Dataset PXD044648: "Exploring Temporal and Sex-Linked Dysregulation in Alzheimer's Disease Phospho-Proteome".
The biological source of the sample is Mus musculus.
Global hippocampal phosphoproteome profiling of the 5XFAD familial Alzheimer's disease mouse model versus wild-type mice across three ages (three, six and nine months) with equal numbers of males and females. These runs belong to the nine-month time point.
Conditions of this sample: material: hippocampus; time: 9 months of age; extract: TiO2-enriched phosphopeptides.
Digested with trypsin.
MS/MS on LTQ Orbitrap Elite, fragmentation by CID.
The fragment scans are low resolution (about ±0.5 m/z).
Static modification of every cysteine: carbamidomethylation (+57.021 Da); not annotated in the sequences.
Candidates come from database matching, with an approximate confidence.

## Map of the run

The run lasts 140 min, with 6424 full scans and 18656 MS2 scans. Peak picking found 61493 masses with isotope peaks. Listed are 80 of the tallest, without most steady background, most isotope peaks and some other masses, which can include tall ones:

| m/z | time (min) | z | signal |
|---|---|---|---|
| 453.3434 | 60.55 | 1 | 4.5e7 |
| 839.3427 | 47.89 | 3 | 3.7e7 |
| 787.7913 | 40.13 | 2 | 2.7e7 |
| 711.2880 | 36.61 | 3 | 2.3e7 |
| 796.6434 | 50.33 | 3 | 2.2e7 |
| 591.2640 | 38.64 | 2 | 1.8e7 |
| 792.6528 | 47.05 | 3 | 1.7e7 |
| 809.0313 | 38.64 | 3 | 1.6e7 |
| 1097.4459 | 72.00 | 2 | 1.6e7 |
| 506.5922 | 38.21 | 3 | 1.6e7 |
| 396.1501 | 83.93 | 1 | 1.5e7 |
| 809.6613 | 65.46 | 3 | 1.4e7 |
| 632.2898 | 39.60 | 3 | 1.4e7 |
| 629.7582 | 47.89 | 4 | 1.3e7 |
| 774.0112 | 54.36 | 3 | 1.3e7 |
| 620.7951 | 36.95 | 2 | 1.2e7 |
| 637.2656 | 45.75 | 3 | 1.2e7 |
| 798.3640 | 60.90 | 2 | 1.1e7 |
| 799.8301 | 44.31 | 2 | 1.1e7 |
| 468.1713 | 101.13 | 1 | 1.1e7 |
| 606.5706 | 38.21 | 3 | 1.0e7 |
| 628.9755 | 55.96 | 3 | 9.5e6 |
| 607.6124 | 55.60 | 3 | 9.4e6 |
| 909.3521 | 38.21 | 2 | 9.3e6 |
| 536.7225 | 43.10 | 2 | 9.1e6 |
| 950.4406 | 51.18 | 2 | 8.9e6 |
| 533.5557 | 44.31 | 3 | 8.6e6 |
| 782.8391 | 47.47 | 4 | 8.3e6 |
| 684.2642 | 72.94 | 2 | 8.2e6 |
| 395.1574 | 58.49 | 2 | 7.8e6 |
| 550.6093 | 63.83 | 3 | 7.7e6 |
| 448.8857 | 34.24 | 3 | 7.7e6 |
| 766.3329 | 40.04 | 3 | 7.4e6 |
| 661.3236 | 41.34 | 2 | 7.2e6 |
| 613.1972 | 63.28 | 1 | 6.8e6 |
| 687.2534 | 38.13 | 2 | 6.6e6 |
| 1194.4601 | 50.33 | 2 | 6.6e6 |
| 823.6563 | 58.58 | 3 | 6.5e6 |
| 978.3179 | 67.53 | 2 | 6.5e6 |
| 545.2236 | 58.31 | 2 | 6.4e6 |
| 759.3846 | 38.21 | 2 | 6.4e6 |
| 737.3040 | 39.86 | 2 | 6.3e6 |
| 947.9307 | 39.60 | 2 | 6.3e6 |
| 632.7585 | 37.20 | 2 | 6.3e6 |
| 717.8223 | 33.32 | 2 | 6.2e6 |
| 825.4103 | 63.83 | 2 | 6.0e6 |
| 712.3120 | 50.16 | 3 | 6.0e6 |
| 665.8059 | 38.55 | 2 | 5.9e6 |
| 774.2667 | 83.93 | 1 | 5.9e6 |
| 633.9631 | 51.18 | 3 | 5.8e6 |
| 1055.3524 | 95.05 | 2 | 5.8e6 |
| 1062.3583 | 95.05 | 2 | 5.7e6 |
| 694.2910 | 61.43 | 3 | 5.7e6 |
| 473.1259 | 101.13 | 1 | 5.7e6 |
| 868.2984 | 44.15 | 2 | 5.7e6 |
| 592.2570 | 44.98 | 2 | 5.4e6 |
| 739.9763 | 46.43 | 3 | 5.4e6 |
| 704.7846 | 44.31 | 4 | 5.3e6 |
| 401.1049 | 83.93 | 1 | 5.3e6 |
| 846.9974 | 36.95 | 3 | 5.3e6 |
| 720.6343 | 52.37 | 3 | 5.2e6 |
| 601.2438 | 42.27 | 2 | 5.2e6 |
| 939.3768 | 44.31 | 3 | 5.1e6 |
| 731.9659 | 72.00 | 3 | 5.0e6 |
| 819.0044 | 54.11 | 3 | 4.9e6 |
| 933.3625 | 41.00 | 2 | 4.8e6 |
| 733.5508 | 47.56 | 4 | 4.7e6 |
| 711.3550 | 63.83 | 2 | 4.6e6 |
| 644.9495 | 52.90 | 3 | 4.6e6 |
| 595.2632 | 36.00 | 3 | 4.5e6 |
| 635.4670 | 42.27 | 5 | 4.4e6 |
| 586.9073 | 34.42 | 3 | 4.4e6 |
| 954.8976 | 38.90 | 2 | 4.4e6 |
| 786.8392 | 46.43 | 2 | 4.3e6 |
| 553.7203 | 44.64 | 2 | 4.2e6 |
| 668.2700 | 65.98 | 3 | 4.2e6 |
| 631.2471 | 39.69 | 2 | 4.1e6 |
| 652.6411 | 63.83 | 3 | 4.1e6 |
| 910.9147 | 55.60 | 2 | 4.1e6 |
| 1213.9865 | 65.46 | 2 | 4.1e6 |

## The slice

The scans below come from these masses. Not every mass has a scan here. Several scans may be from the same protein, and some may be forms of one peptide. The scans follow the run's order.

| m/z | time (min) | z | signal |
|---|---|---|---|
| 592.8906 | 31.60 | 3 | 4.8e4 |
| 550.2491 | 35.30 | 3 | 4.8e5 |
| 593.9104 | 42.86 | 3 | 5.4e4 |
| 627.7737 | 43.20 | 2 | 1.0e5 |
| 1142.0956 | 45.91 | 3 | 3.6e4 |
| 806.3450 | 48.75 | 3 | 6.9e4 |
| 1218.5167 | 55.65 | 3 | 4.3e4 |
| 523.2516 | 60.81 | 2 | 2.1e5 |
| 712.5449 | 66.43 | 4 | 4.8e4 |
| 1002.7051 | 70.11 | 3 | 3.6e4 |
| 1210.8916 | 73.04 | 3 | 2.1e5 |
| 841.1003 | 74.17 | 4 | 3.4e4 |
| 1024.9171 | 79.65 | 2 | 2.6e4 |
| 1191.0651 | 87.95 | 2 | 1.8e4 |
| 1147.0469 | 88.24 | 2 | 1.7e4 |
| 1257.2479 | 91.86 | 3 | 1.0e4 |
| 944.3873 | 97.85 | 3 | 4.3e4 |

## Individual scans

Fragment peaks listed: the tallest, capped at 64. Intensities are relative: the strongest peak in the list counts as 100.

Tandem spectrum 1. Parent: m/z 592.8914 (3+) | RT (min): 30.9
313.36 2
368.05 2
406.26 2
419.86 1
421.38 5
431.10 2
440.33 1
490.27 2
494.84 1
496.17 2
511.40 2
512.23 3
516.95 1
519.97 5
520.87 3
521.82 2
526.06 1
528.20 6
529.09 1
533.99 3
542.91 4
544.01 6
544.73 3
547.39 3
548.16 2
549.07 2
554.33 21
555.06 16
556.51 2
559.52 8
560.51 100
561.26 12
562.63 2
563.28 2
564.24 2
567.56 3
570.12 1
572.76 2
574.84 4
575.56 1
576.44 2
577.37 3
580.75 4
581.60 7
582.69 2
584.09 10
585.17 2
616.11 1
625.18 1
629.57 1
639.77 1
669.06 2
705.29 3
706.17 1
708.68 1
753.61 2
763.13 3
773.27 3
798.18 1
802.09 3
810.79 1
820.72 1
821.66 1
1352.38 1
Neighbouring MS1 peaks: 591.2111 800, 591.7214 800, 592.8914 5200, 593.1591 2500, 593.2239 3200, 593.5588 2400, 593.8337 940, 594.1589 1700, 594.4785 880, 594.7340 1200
Explained peaks: p-H3PO4+++ 560.51; y8++ 421.38; b9++ 512.23; y15+++ 547.39; y14++ 763.13; y13++ 705.29; b15++ 802.09; y5 511.40
Top hit: HDDGTQS[Phospho]DSENAGAHR, fairly confident; else HDDGT[Phospho]QSDSENAGAHR, doubtful
These differ only in where the modification sits.
Protein: Centrosomal protein of 170 kDa (Cep170, Q6A065)

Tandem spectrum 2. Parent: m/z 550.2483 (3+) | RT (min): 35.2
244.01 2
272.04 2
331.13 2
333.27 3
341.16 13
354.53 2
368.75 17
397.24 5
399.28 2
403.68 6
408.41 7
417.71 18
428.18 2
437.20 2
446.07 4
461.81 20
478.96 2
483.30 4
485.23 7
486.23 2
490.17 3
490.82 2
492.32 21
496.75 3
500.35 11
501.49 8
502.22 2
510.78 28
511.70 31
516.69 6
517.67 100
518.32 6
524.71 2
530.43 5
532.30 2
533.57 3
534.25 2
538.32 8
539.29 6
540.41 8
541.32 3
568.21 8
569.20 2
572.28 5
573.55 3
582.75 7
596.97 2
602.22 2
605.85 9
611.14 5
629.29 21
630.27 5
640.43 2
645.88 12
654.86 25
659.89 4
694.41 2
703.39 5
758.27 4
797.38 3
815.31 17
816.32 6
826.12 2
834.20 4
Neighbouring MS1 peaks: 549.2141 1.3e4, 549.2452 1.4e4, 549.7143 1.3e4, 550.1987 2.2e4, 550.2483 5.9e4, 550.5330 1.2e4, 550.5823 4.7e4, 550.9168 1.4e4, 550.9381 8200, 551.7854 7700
Explained peaks: p-H3PO4+++ 517.67; b10++ 510.78; y7 629.29; y11++ 492.32; b10-H3PO4++ 461.81; b8++ 417.71; b8-H3PO4++ 368.75; y9 815.31; y3 341.16; b14-H2O++ 645.88; b14-H3PO4++ 605.85; b6-H3PO4 568.21; y7 13C 630.27; b9-H3PO4++ 397.24; y6 572.28; y14++ 659.89; y8 758.27; y9-H2O 797.38; b11-H3PO4++ 490.17; b7-H3PO4++ 333.27; b3 331.13; b6-H3PO4 13C 569.20
Top hit: SRSPGT[Phospho]PAGEGSGSPPK, leaning; else SRS[Phospho]PGTPAGEGSGSPPK, doubtful; else S[Phospho]RSPGTPAGEGSGSPPK, doubtful
These differ only in where the modification sits.
Protein: Alpha-adducin (Add1, Q9QYC0)

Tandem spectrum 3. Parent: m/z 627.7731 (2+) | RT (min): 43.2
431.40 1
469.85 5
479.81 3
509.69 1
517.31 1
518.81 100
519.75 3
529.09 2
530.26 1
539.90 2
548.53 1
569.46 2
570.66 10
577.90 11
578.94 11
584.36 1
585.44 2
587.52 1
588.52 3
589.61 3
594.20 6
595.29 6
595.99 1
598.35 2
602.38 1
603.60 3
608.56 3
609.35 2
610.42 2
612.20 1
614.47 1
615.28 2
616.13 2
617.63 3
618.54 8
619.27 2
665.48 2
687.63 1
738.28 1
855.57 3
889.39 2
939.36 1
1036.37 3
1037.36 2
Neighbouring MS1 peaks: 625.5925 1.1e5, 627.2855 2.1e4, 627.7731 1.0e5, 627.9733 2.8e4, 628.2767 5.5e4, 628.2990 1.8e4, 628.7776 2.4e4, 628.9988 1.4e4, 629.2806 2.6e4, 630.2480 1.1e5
Explained peaks: y10++ 518.81; p-H3PO4++ 578.94; b6-H2O 595.29; y10-H3PO4++ 469.85; y10 1036.37; y10 13C 1037.36
Top hit: FAPPAESGS[Phospho]PSK, tentative; else FAPPAES[Phospho]GSPSK, doubtful; else FAPPAESGSPS[Phospho]K, doubtful
These differ only in where the modification sits.
Protein: Ras association (RalGDS/AF-6) and pleckstrin homology domains 1 (Raph1, F2Z3U3), if the peptide is right

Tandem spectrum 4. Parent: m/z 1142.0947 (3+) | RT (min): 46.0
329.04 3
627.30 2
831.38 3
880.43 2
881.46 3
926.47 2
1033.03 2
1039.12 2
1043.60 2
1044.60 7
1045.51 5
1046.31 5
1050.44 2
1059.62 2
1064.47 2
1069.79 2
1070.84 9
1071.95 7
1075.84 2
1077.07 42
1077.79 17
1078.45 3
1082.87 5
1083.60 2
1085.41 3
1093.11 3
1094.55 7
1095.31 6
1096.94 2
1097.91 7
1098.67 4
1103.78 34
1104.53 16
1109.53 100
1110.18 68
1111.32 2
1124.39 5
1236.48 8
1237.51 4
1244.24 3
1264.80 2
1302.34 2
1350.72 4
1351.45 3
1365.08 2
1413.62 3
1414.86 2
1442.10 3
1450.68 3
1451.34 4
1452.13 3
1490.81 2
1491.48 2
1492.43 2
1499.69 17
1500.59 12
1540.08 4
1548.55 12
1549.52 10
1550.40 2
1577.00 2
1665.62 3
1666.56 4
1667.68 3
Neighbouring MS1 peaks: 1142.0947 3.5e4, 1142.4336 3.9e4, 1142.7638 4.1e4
Explained peaks: p-H3PO4+++ 1109.53; b20-H3PO4++ 1103.78; b27-H3PO4++ 1499.69; b27++ 1548.55; b23++ 1350.72; y15-H3PO4++ 831.38; b22-H3PO4++ 1244.24; b25-H3PO4++ 1413.62; b26-H3PO4++ 1442.10; b15 1665.62; y3 329.04; y15++ 880.43; y7-H3PO4 627.30
Top hit: LSLQHTQQNADGQEDGES[Phospho]ERNS[Phospho]DGS[Phospho]GDPGR, fairly confident
Protein: Carboxyl-terminal PDZ ligand of neuronal nitric oxide synthase protein (Nos1ap, Q9D3A8)

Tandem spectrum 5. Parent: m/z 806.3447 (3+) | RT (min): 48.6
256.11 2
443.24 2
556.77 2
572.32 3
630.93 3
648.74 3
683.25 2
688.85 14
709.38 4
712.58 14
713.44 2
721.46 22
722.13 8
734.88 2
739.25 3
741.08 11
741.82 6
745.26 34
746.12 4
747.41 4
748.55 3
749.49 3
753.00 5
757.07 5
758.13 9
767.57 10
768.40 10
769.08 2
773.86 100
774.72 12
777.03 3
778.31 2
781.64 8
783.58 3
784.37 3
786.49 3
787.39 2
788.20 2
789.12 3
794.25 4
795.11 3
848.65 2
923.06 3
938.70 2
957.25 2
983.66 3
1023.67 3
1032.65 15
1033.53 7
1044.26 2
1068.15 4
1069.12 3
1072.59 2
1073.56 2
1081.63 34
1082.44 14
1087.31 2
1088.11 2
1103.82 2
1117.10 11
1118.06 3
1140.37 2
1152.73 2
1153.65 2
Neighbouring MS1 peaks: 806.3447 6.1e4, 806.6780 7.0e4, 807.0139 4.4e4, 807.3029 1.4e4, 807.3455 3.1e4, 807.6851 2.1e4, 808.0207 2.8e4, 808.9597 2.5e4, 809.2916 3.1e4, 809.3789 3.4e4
Explained peaks: p-H3PO4+++ 773.86; y19+++ 745.26; y18++ 1081.63; y18+++ 721.46; y18-H3PO4++ or y17++ 1032.65; y19-H3PO4+++ 712.58; y19++ 1117.10; b20+++ 758.13; y19-H3PO4++ 1068.15; y11-H3PO4++ 648.74; y5 572.32; b20-H3PO4++ 1087.31; y9++ 556.77; y4 443.24; y20++ 1152.73
Top hit: IAAPELQKGDS[Phospho]DS[Phospho]EEDEPAKK, confident
Protein: Papillary Renal Cell carcinoma (Translocation-associated) (Prcc, Q9EQC8)

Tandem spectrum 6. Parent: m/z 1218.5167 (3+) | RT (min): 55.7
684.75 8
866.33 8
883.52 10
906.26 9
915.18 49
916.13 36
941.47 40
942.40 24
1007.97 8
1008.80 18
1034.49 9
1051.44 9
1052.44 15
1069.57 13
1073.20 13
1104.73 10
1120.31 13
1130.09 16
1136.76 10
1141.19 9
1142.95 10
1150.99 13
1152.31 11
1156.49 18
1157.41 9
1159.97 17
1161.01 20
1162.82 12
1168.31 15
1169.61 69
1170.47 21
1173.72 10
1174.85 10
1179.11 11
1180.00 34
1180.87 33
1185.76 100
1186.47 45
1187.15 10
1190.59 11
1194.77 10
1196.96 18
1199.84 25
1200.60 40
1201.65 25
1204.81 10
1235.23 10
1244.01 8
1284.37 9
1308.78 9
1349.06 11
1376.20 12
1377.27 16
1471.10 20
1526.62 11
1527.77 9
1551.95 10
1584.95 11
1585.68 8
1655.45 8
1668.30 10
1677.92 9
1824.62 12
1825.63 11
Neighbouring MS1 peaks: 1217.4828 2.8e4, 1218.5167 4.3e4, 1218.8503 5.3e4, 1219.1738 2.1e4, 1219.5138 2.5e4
Explained peaks: p-H3PO4+++ 1185.76; y17++ 915.18; b24++ 1186.47; y9 941.47; y9 13C 942.40; b13-H3PO4 1156.49; y10-NH3 1052.44; y10 1069.57; y27++ 1376.20; b19 1824.62; y15 1584.95; y30++ 1526.62; b19 13C 1825.63; y10-H2O 1051.44; b13-H3PO4 13C 1157.41; y19++ 1007.97
Top hit: GQNGEDLSTGGAS[Phospho]PSAEGEPM[Oxidation]SESLVQPGHDSEATK picked at isotope +1, tentative; else GQN[Deamidated]GEDLSTGGAS[Phospho]PSAEGEPM[Oxidation]SESLVQPGHDSEATK, doubtful; else GQNGEDLS[Phospho]TGGASPSAEGEPM[Oxidation]SESLVQPGHDSEATK picked at isotope +1, doubtful
Protein: Protein HEXIM1 (Hexim1, Q8R409), if the peptide is right

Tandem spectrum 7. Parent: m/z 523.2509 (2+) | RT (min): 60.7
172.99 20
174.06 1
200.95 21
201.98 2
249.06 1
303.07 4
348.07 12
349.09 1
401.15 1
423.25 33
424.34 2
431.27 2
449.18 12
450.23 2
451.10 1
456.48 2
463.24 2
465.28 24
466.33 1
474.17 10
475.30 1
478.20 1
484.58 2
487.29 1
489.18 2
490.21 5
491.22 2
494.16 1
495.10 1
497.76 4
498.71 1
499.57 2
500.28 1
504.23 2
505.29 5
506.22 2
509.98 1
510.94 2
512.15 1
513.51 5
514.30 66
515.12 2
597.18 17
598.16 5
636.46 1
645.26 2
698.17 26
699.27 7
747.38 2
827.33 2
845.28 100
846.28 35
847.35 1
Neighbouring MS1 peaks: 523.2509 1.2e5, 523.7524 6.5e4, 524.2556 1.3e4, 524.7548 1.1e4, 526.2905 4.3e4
Explained peaks: y7 845.28; p-H2O++ 514.30; y7 13C 846.28; y7++ 423.25; y6 698.17; b2 200.95; a2 172.99; y5 597.18; b3 348.07; b4 449.18; p-H3PO4++ 474.17; y6 13C 699.27; y5 13C 598.16; y3-H3PO4 303.07; b6 645.26; y7-H3PO4 747.38; b4 13C 450.23
Top hit: SIFTPVS[Phospho]SK, tentative; else SIFTPVSS[Phospho]K, tentative
These differ only in where the modification sits.
Protein: Adhesion G protein-coupled receptor B3 (Adgrb3, Q80ZF8)

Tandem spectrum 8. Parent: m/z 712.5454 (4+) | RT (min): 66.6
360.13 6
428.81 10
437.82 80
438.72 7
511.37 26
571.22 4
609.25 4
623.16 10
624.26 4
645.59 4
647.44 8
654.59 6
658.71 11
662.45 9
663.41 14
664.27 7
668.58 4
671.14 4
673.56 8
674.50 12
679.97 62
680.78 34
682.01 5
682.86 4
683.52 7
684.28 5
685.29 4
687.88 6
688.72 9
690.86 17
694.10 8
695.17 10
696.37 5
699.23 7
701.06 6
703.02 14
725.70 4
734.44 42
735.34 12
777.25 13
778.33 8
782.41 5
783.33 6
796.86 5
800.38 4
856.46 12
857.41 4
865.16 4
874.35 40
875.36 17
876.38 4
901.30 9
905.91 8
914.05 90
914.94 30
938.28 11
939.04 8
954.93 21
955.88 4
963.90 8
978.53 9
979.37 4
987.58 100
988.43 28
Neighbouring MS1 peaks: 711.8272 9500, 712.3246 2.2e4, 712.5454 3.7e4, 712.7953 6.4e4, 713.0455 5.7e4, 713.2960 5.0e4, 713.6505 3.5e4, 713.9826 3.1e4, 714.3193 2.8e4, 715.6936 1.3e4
Explained peaks: b18++ 987.58; b17++ 914.05; y8++ 437.82; b14++ 734.44; y8 874.35; y9++ 511.37; y12++ 690.86; y8 13C 875.36; y7 777.25; b16++ or y8-H2O 856.46; b18-H3PO4++ 938.28; y6 662.45; b18-H2O++ 978.53; y7 13C 778.33; b17-H3PO4++ 865.16
Top hit: M[Oxidation]GQAGSTISN[Deamidated]S[Phospho]HAQPFDFPDDSQNAK, tentative; else M[Oxidation]GQAGSTISNS[Phospho]HAQ[Deamidated]PFDFPDDSQNAK, doubtful; else M[Oxidation]GQ[Deamidated]AGSTISNS[Phospho]HAQPFDFPDDSQNAK, doubtful
Protein: Gap junction alpha-1 protein (Gja1, P23242)

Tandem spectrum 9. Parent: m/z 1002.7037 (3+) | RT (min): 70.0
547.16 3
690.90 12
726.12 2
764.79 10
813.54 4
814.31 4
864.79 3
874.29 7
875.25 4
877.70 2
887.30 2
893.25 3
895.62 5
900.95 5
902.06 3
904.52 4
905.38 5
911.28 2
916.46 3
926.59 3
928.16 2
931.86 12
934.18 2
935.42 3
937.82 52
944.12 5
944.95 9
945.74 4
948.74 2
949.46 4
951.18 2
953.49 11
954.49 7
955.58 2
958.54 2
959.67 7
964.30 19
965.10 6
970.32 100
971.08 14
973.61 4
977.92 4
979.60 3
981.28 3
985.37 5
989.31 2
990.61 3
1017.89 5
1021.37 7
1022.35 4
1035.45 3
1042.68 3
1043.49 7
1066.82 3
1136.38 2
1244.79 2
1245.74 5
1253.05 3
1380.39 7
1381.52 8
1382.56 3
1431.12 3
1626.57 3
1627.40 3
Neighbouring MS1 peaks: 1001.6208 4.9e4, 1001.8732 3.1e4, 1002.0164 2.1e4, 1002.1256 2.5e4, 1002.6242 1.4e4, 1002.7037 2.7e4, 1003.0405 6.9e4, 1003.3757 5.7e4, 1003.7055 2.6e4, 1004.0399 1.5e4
Explained peaks: p-H3PO4+++ 970.32; y12++ 690.90; b14-H3PO4++ 764.79; y12 1380.39; y9 1021.37; y8 874.29; b18-H3PO4++ 1017.89; y9 13C 1022.35; y8 13C 875.25; b14 1626.57; y22-H3PO4++ 1253.05; y5 547.16; b14 13C 1627.40; y10 1136.38; b9-H3PO4 911.28
Top hit: M[Oxidation]GQAGS[Phospho]T[Phospho]ISNS[Phospho]HAQPFDFPDDSQNAK, doubtful; else M[Oxidation]GQAGS[Phospho]TIS[Phospho]NS[Phospho]HAQPFDFPDDSQNAK, doubtful; else M[Oxidation]GQAGS[Phospho]T[Phospho]IS[Phospho]NSHAQPFDFPDDSQNAK, doubtful; else M[Oxidation]GQAGST[Phospho]IS[Phospho]NS[Phospho]HAQPFDFPDDSQNAK, doubtful
These differ only in where the modification sits.
Protein: Gap junction alpha-1 protein (Gja1, P23242)

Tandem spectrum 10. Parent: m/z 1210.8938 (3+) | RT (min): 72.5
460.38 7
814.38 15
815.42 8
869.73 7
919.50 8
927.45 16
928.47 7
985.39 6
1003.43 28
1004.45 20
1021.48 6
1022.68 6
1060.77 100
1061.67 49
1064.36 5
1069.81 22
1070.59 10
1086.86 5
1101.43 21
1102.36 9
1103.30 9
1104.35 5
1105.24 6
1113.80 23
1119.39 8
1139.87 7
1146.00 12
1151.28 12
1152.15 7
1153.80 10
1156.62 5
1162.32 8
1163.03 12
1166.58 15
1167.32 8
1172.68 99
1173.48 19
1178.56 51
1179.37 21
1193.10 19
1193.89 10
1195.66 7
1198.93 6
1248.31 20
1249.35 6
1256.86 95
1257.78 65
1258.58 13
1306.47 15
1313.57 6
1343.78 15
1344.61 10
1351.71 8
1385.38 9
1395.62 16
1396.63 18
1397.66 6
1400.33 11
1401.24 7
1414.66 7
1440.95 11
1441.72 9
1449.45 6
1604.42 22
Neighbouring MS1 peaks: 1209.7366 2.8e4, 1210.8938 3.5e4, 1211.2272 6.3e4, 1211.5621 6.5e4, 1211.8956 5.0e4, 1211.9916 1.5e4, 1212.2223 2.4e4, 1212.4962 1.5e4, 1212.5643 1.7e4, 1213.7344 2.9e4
Explained peaks: y19++ or b20-H3PO4++ 1060.77; y22++ 1256.86; p-H3PO4+++ 1178.56; y29+++ 1069.81; b10-H2O 1101.43; y12-NH3 1396.63; y8 927.45; y12-H2O 1395.62; y7 814.38; b24-H2O++ 1343.78; y23++ 1306.47; y20++ 1151.28; b25-H2O++ or y26-H3PO4++ 1400.33; b10-H2O 13C 1102.36; y25++ 1385.38; y7 13C 815.42; b10 1119.39; y4 460.38; y8 13C 928.47; b12-NH3 1313.57; y26++ 1449.45; y12-NH3 13C 1397.66; b10-H3PO4 1021.48
Top hit: EKS[Phospho]PPDQSAVPNT[Phospho]PPSTPVKLEEDLPQEPTSR, leaning; else EKS[Phospho]PPDQSAVPNTPPST[Phospho]PVKLEEDLPQEPTSR, doubtful
These differ only in where the modification sits.
Protein: Alpha-adducin (Add1, Q9QYC0)

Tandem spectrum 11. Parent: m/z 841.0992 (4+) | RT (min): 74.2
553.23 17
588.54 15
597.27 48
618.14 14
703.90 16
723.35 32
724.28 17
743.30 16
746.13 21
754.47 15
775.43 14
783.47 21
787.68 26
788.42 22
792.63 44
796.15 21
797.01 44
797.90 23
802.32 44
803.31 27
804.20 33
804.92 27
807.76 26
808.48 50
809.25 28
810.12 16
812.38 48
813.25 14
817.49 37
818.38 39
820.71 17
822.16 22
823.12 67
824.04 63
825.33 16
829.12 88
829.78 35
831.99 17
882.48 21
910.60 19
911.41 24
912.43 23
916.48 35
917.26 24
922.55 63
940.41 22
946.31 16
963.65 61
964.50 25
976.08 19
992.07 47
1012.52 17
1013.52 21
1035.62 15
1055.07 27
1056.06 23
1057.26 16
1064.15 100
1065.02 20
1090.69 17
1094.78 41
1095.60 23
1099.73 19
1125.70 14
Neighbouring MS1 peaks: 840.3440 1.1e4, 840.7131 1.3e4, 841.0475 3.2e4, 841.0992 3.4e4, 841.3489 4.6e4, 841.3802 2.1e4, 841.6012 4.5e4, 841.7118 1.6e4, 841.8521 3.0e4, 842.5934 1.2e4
Explained peaks: y20++ 1064.15; y27+++ 922.55; y17++ 963.65; b8 597.27; y18++ 992.07; y21++ 1099.73; y19++ 1035.62
Top hit: GGPEGGAAPAAPCAAGSGPADTEMEEVFDHGS[Phospho]PGK, leaning; else GGPEGGAAPAAPCAAGSGPADT[Phospho]EMEEVFDHGSPGK, doubtful
These differ only in where the modification sits.
Protein: SWI/SNF-related matrix-associated actin-dependent regulator of chromatin subfamily A member 5 (Smarca5, Q91ZW3)

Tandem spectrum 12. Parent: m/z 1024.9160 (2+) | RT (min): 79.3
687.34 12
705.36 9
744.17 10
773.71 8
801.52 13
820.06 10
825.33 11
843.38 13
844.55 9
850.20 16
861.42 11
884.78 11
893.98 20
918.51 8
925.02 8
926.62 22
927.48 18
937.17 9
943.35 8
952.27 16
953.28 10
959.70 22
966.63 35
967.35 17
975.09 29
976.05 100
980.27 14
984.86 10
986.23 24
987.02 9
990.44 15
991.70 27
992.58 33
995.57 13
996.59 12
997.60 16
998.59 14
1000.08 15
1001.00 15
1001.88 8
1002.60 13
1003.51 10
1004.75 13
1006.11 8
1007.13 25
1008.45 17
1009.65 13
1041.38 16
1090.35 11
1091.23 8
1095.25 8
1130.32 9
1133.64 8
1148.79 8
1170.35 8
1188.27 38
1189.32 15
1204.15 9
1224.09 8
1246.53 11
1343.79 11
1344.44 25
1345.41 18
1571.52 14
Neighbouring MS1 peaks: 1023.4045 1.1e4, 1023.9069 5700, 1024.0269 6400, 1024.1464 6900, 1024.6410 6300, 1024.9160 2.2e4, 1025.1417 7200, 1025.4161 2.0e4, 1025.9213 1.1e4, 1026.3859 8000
Explained peaks: p-H3PO4++ 976.05; y10 1188.27; y12 1344.44; y18++ 893.98; y12 13C 1345.41; b11 1008.45; y19++ 967.35; y9 1041.38; b11-H2O 990.44; y10 13C 1189.32; y15 1571.52; b10-H2O 843.38; b8-H2O 687.34; y7 825.33; y10-H3PO4 1090.35; b10 861.42; y12-H3PO4 1246.53; b9-H2O 744.17; b8 705.36; y8-NH3 937.17; y10-H2O 1170.35; y9-H3PO4 943.35; y10-H3PO4 13C 1091.23; b12 1095.25; y19-H3PO4++ 918.51
Top hit: DFSGAGGIGVFSES[Phospho]SSVAS[Phospho]K, doubtful; else DFSGAGGIGVFSES[Phospho]SS[Phospho]VASK, doubtful; else DFSGAGGIGVFSES[Phospho]S[Phospho]SVASK, doubtful; else DFSGAGGIGVFSESS[Phospho]SVAS[Phospho]K, doubtful
These differ only in where the modification sits.
Protein: Sodium channel protein type 2 subunit alpha (Scn2a, B1AWN6), if the peptide is right

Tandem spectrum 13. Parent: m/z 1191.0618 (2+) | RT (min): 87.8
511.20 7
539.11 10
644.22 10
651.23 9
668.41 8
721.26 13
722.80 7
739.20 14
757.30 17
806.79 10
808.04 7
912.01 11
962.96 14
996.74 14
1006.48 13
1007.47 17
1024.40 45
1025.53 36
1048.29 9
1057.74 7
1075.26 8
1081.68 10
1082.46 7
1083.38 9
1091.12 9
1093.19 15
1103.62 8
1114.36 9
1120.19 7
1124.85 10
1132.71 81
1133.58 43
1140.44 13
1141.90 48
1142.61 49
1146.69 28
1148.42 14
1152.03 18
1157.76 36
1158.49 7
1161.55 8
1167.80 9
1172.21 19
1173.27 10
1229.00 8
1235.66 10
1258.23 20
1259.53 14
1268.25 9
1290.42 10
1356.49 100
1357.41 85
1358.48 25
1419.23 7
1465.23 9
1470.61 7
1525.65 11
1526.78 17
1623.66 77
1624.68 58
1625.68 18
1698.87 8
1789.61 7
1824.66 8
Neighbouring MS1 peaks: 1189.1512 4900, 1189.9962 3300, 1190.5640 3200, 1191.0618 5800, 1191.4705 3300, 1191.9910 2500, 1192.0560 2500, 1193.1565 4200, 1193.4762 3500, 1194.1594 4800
Explained peaks: y12 1356.49; y12 13C 1357.41; y15 1623.66; y15 13C 1624.68; p-H3PO4++ 1141.90; b11 1024.40; b11 13C 1025.53; y14 1526.78; b8 757.30; b8-H2O 739.20; y11 1259.53; b11-H2O 1006.48; y15-H3PO4 1525.65; b7 644.22; y21-H2O++ 1081.68; b6-H2O 539.11; y10-H3PO4 1048.29; y9 1075.26; y11-H3PO4 1161.55; b12-H2O 1103.62; b18 1789.61
Top hit: EAGALDSLPGIPLATS[Phospho]SEDLEKS picked at isotope +1, doubtful; else EAGALDSLPGIPLAT[Phospho]SSEDLEKS picked at isotope +1, doubtful; else EAGALDSLPGIPLATSSEDLEKS[Phospho] picked at isotope +1, doubtful; else EAGALDSLPGIPLATSS[Phospho]EDLEKS picked at isotope +1, doubtful
These differ only in where the modification sits.
Protein: Galanin peptides (Gal, P47212)

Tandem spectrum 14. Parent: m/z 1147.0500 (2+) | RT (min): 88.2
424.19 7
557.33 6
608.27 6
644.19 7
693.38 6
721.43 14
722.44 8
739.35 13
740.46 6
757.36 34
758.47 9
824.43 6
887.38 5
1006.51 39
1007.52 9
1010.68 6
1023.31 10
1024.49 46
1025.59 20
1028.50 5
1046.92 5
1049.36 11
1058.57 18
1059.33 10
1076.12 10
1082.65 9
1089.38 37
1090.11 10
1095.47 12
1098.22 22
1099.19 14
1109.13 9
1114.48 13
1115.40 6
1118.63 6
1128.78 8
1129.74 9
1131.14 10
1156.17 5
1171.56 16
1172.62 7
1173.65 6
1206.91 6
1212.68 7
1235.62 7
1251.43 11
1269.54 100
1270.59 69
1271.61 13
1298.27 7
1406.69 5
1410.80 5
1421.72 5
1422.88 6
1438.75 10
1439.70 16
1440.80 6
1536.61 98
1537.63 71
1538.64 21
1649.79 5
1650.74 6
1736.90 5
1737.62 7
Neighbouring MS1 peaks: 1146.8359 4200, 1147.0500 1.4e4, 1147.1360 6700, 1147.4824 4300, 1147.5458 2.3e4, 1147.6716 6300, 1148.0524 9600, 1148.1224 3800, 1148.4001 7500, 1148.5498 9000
Explained peaks: y11 1269.54; y14 1536.61; y14 13C 1537.63; y11 13C 1270.59; b11 1024.49; b11-H2O 1006.51; b8 757.36; p-H3PO4++ 1098.22; b11 13C 1025.59; y11-H3PO4 1171.56; y13 1439.70; b8-H2O 739.35; y11-H2O 1251.43; y14-H3PO4 1438.75; b11-H2O 13C 1007.52; b8 13C 758.47; y21++ 1082.65; b5-H2O 424.19; b7 644.19; y13 13C 1440.80; b6 557.33; b8-H2O 13C 740.46; y15 13C 1650.74; y15 1649.79; y16 1736.90; b15 1406.69; y13-H2O 1421.72; y7 887.38; y20++ 1046.92
Top hit: EAGALDSLPGIPLATS[Phospho]SEDLEK, tentative; else EAGALDSLPGIPLATSS[Phospho]EDLEK, doubtful
These differ only in where the modification sits.
Protein: Galanin peptides (Gal, P47212)

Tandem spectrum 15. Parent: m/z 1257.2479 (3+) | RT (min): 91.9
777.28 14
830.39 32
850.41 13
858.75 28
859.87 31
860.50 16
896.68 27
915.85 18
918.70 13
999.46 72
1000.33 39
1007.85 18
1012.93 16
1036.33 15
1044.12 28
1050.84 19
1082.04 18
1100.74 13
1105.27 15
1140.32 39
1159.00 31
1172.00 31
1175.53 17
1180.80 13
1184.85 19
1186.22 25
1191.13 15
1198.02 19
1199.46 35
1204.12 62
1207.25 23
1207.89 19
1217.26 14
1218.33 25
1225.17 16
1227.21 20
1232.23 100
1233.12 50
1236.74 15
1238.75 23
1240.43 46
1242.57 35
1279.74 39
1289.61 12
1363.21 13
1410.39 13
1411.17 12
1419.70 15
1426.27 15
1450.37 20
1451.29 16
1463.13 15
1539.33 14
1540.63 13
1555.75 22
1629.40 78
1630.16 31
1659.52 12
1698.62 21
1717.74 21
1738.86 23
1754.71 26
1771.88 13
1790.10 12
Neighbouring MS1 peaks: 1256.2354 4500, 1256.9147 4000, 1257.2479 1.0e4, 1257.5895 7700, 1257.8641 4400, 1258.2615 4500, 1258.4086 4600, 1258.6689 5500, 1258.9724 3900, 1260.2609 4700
Explained peaks: y19++ 999.46; y15++ or b16++ 830.39; b17-H2O 1754.71; b34-H2O++ 1738.86; y27++ 1419.70; b18-H3PO4 or y35-H3PO4++ 1771.88; b27-H3PO4++ 1363.21; b16 or y15 1659.52
Top hit: EATPLPPPEN[Deamidated]SSS[Phospho]PSSLPALGPLWTTNEEGGEAVEK, doubtful; else EATPLPPPENSSS[Phospho]PSSLPALGPLWTTNEEGGEAVEK picked at isotope +1, doubtful; else EATPLPPPENSSS[Phospho]PSSLPALGPLWTTN[Deamidated]EEGGEAVEK, doubtful; else EATPLPPPENS[Phospho]SSPSSLPALGPLWTTNEEGGEAVEK picked at isotope +1, doubtful
Protein: GRB10-interacting GYF protein 1 (Gigyf1, Q99MR1), if the peptide is right

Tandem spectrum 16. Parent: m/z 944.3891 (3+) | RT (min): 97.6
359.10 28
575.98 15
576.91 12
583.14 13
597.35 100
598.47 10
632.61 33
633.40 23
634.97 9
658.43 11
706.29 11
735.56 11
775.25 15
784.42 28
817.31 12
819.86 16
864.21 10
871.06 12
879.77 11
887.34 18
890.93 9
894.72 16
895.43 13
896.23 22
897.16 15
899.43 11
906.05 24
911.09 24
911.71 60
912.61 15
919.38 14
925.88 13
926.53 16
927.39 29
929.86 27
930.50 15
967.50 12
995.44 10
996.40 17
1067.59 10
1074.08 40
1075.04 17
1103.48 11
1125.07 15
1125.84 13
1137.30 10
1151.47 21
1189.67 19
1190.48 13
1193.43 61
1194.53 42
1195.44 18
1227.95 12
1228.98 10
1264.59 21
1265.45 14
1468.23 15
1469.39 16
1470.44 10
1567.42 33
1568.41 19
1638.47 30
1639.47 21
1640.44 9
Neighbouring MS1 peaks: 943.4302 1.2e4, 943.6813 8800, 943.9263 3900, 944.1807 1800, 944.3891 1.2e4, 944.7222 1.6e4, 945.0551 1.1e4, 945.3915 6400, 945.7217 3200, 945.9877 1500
Explained peaks: y10++ 597.35; y10 1193.43; p-H3PO4+++ 911.71; y10 13C 1194.53; b13 1567.42; y11++ 632.61; b14 1638.47; y3 359.10; b13++ 784.42; b14 13C 1639.47; y11 1264.59; b13 13C 1568.41; y20++ 1189.67; b14++ 819.86; b12 1468.23; b13-H2O++ 775.25; y19++ 1125.07; y11 13C 1265.45; b5 583.14; b21-H2O++ 1227.95; y8 967.50; y6 706.29; b19++ 1137.30; y18++ 1067.59
Top hit: [Gln->pyro-Glu]-QITQEDDDS[Phospho]DEEVAPENFFSLPDK, leaning; else [Gln->pyro-Glu]-QIT[Phospho]QEDDDSDEEVAPENFFSLPDK, doubtful
These differ only in where the modification sits.
Protein: Papillary Renal Cell carcinoma (Translocation-associated) (Prcc, Q9EQC8)

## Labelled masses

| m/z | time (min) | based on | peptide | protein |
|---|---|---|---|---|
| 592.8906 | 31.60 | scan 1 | HDDGTQS[Phospho]DSENAGAHR (site uncertain) | Cep170 |
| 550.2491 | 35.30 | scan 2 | SRSPGT[Phospho]PAGEGSGSPPK (site uncertain) | Add1 |
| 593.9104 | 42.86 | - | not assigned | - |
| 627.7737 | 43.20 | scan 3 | FAPPAESGS[Phospho]PSK (only a guess) | Raph1, if the peptide is right |
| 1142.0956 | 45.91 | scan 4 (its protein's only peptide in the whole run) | LSLQHTQQNADGQEDGES[Phospho]ERNS[Phospho]DGS[Phospho]GDPGR | Nos1ap (rests on one peptide) |
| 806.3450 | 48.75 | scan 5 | IAAPELQKGDS[Phospho]DS[Phospho]EEDEPAKK | Prcc |
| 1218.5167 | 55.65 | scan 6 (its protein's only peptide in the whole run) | GQNGEDLSTGGAS[Phospho]PSAEGEPM[Oxidation]SESLVQPGHDSEATK picked at isotope +1 (uncertain) | Hexim1, if the peptide is right (rests on one peptide) |
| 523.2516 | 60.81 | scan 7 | SIFTPVS[Phospho]SK (site uncertain) | Adgrb3 |
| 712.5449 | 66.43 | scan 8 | M[Oxidation]GQAGSTISN[Deamidated]S[Phospho]HAQPFDFPDDSQNAK (uncertain) | Gja1 |
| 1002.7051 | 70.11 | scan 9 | M[Oxidation]GQAGS[Phospho]T[Phospho]ISNS[Phospho]HAQPFDFPDDSQNAK (site uncertain) | Gja1 |
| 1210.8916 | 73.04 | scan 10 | EKS[Phospho]PPDQSAVPNT[Phospho]PPSTPVKLEEDLPQEPTSR (site uncertain) | Add1 |
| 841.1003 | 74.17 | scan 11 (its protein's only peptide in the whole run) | GGPEGGAAPAAPCAAGSGPADTEMEEVFDHGS[Phospho]PGK (site uncertain) | Smarca5 (rests on one peptide) |
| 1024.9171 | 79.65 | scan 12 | DFSGAGGIGVFSES[Phospho]SSVAS[Phospho]K (only a guess) | Scn2a, if the peptide is right |
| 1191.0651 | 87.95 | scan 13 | EAGALDSLPGIPLATS[Phospho]SEDLEKS picked at isotope +1 (site uncertain) | Gal |
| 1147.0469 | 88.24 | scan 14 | EAGALDSLPGIPLATS[Phospho]SEDLEK (site uncertain) | Gal |
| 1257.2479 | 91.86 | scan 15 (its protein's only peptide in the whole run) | EATPLPPPEN[Deamidated]SSS[Phospho]PSSLPALGPLWTTNEEGGEAVEK (only a guess) | Gigyf1, if the peptide is right (rests on one peptide) |
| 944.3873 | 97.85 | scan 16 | [Gln->pyro-Glu]-QITQEDDDS[Phospho]DEEVAPENFFSLPDK (site uncertain) | Prcc |

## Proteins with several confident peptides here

- Scans 2 and 10: 2 peptides of Alpha-adducin (Add1, Q9QYC0). These scans cover residues 353-369 and 598-629 of its 735 residues.
- Scans 5 and 16: 2 peptides of Papillary Renal Cell carcinoma (Translocation-associated) (Prcc, Q9EQC8). These scans cover residues 147-167 and 259-282 of its 491 residues.
- Scans 13 and 14: 2 peptides of Galanin peptides (Gal, P47212). These scans cover residues 102-124 of its 124 residues.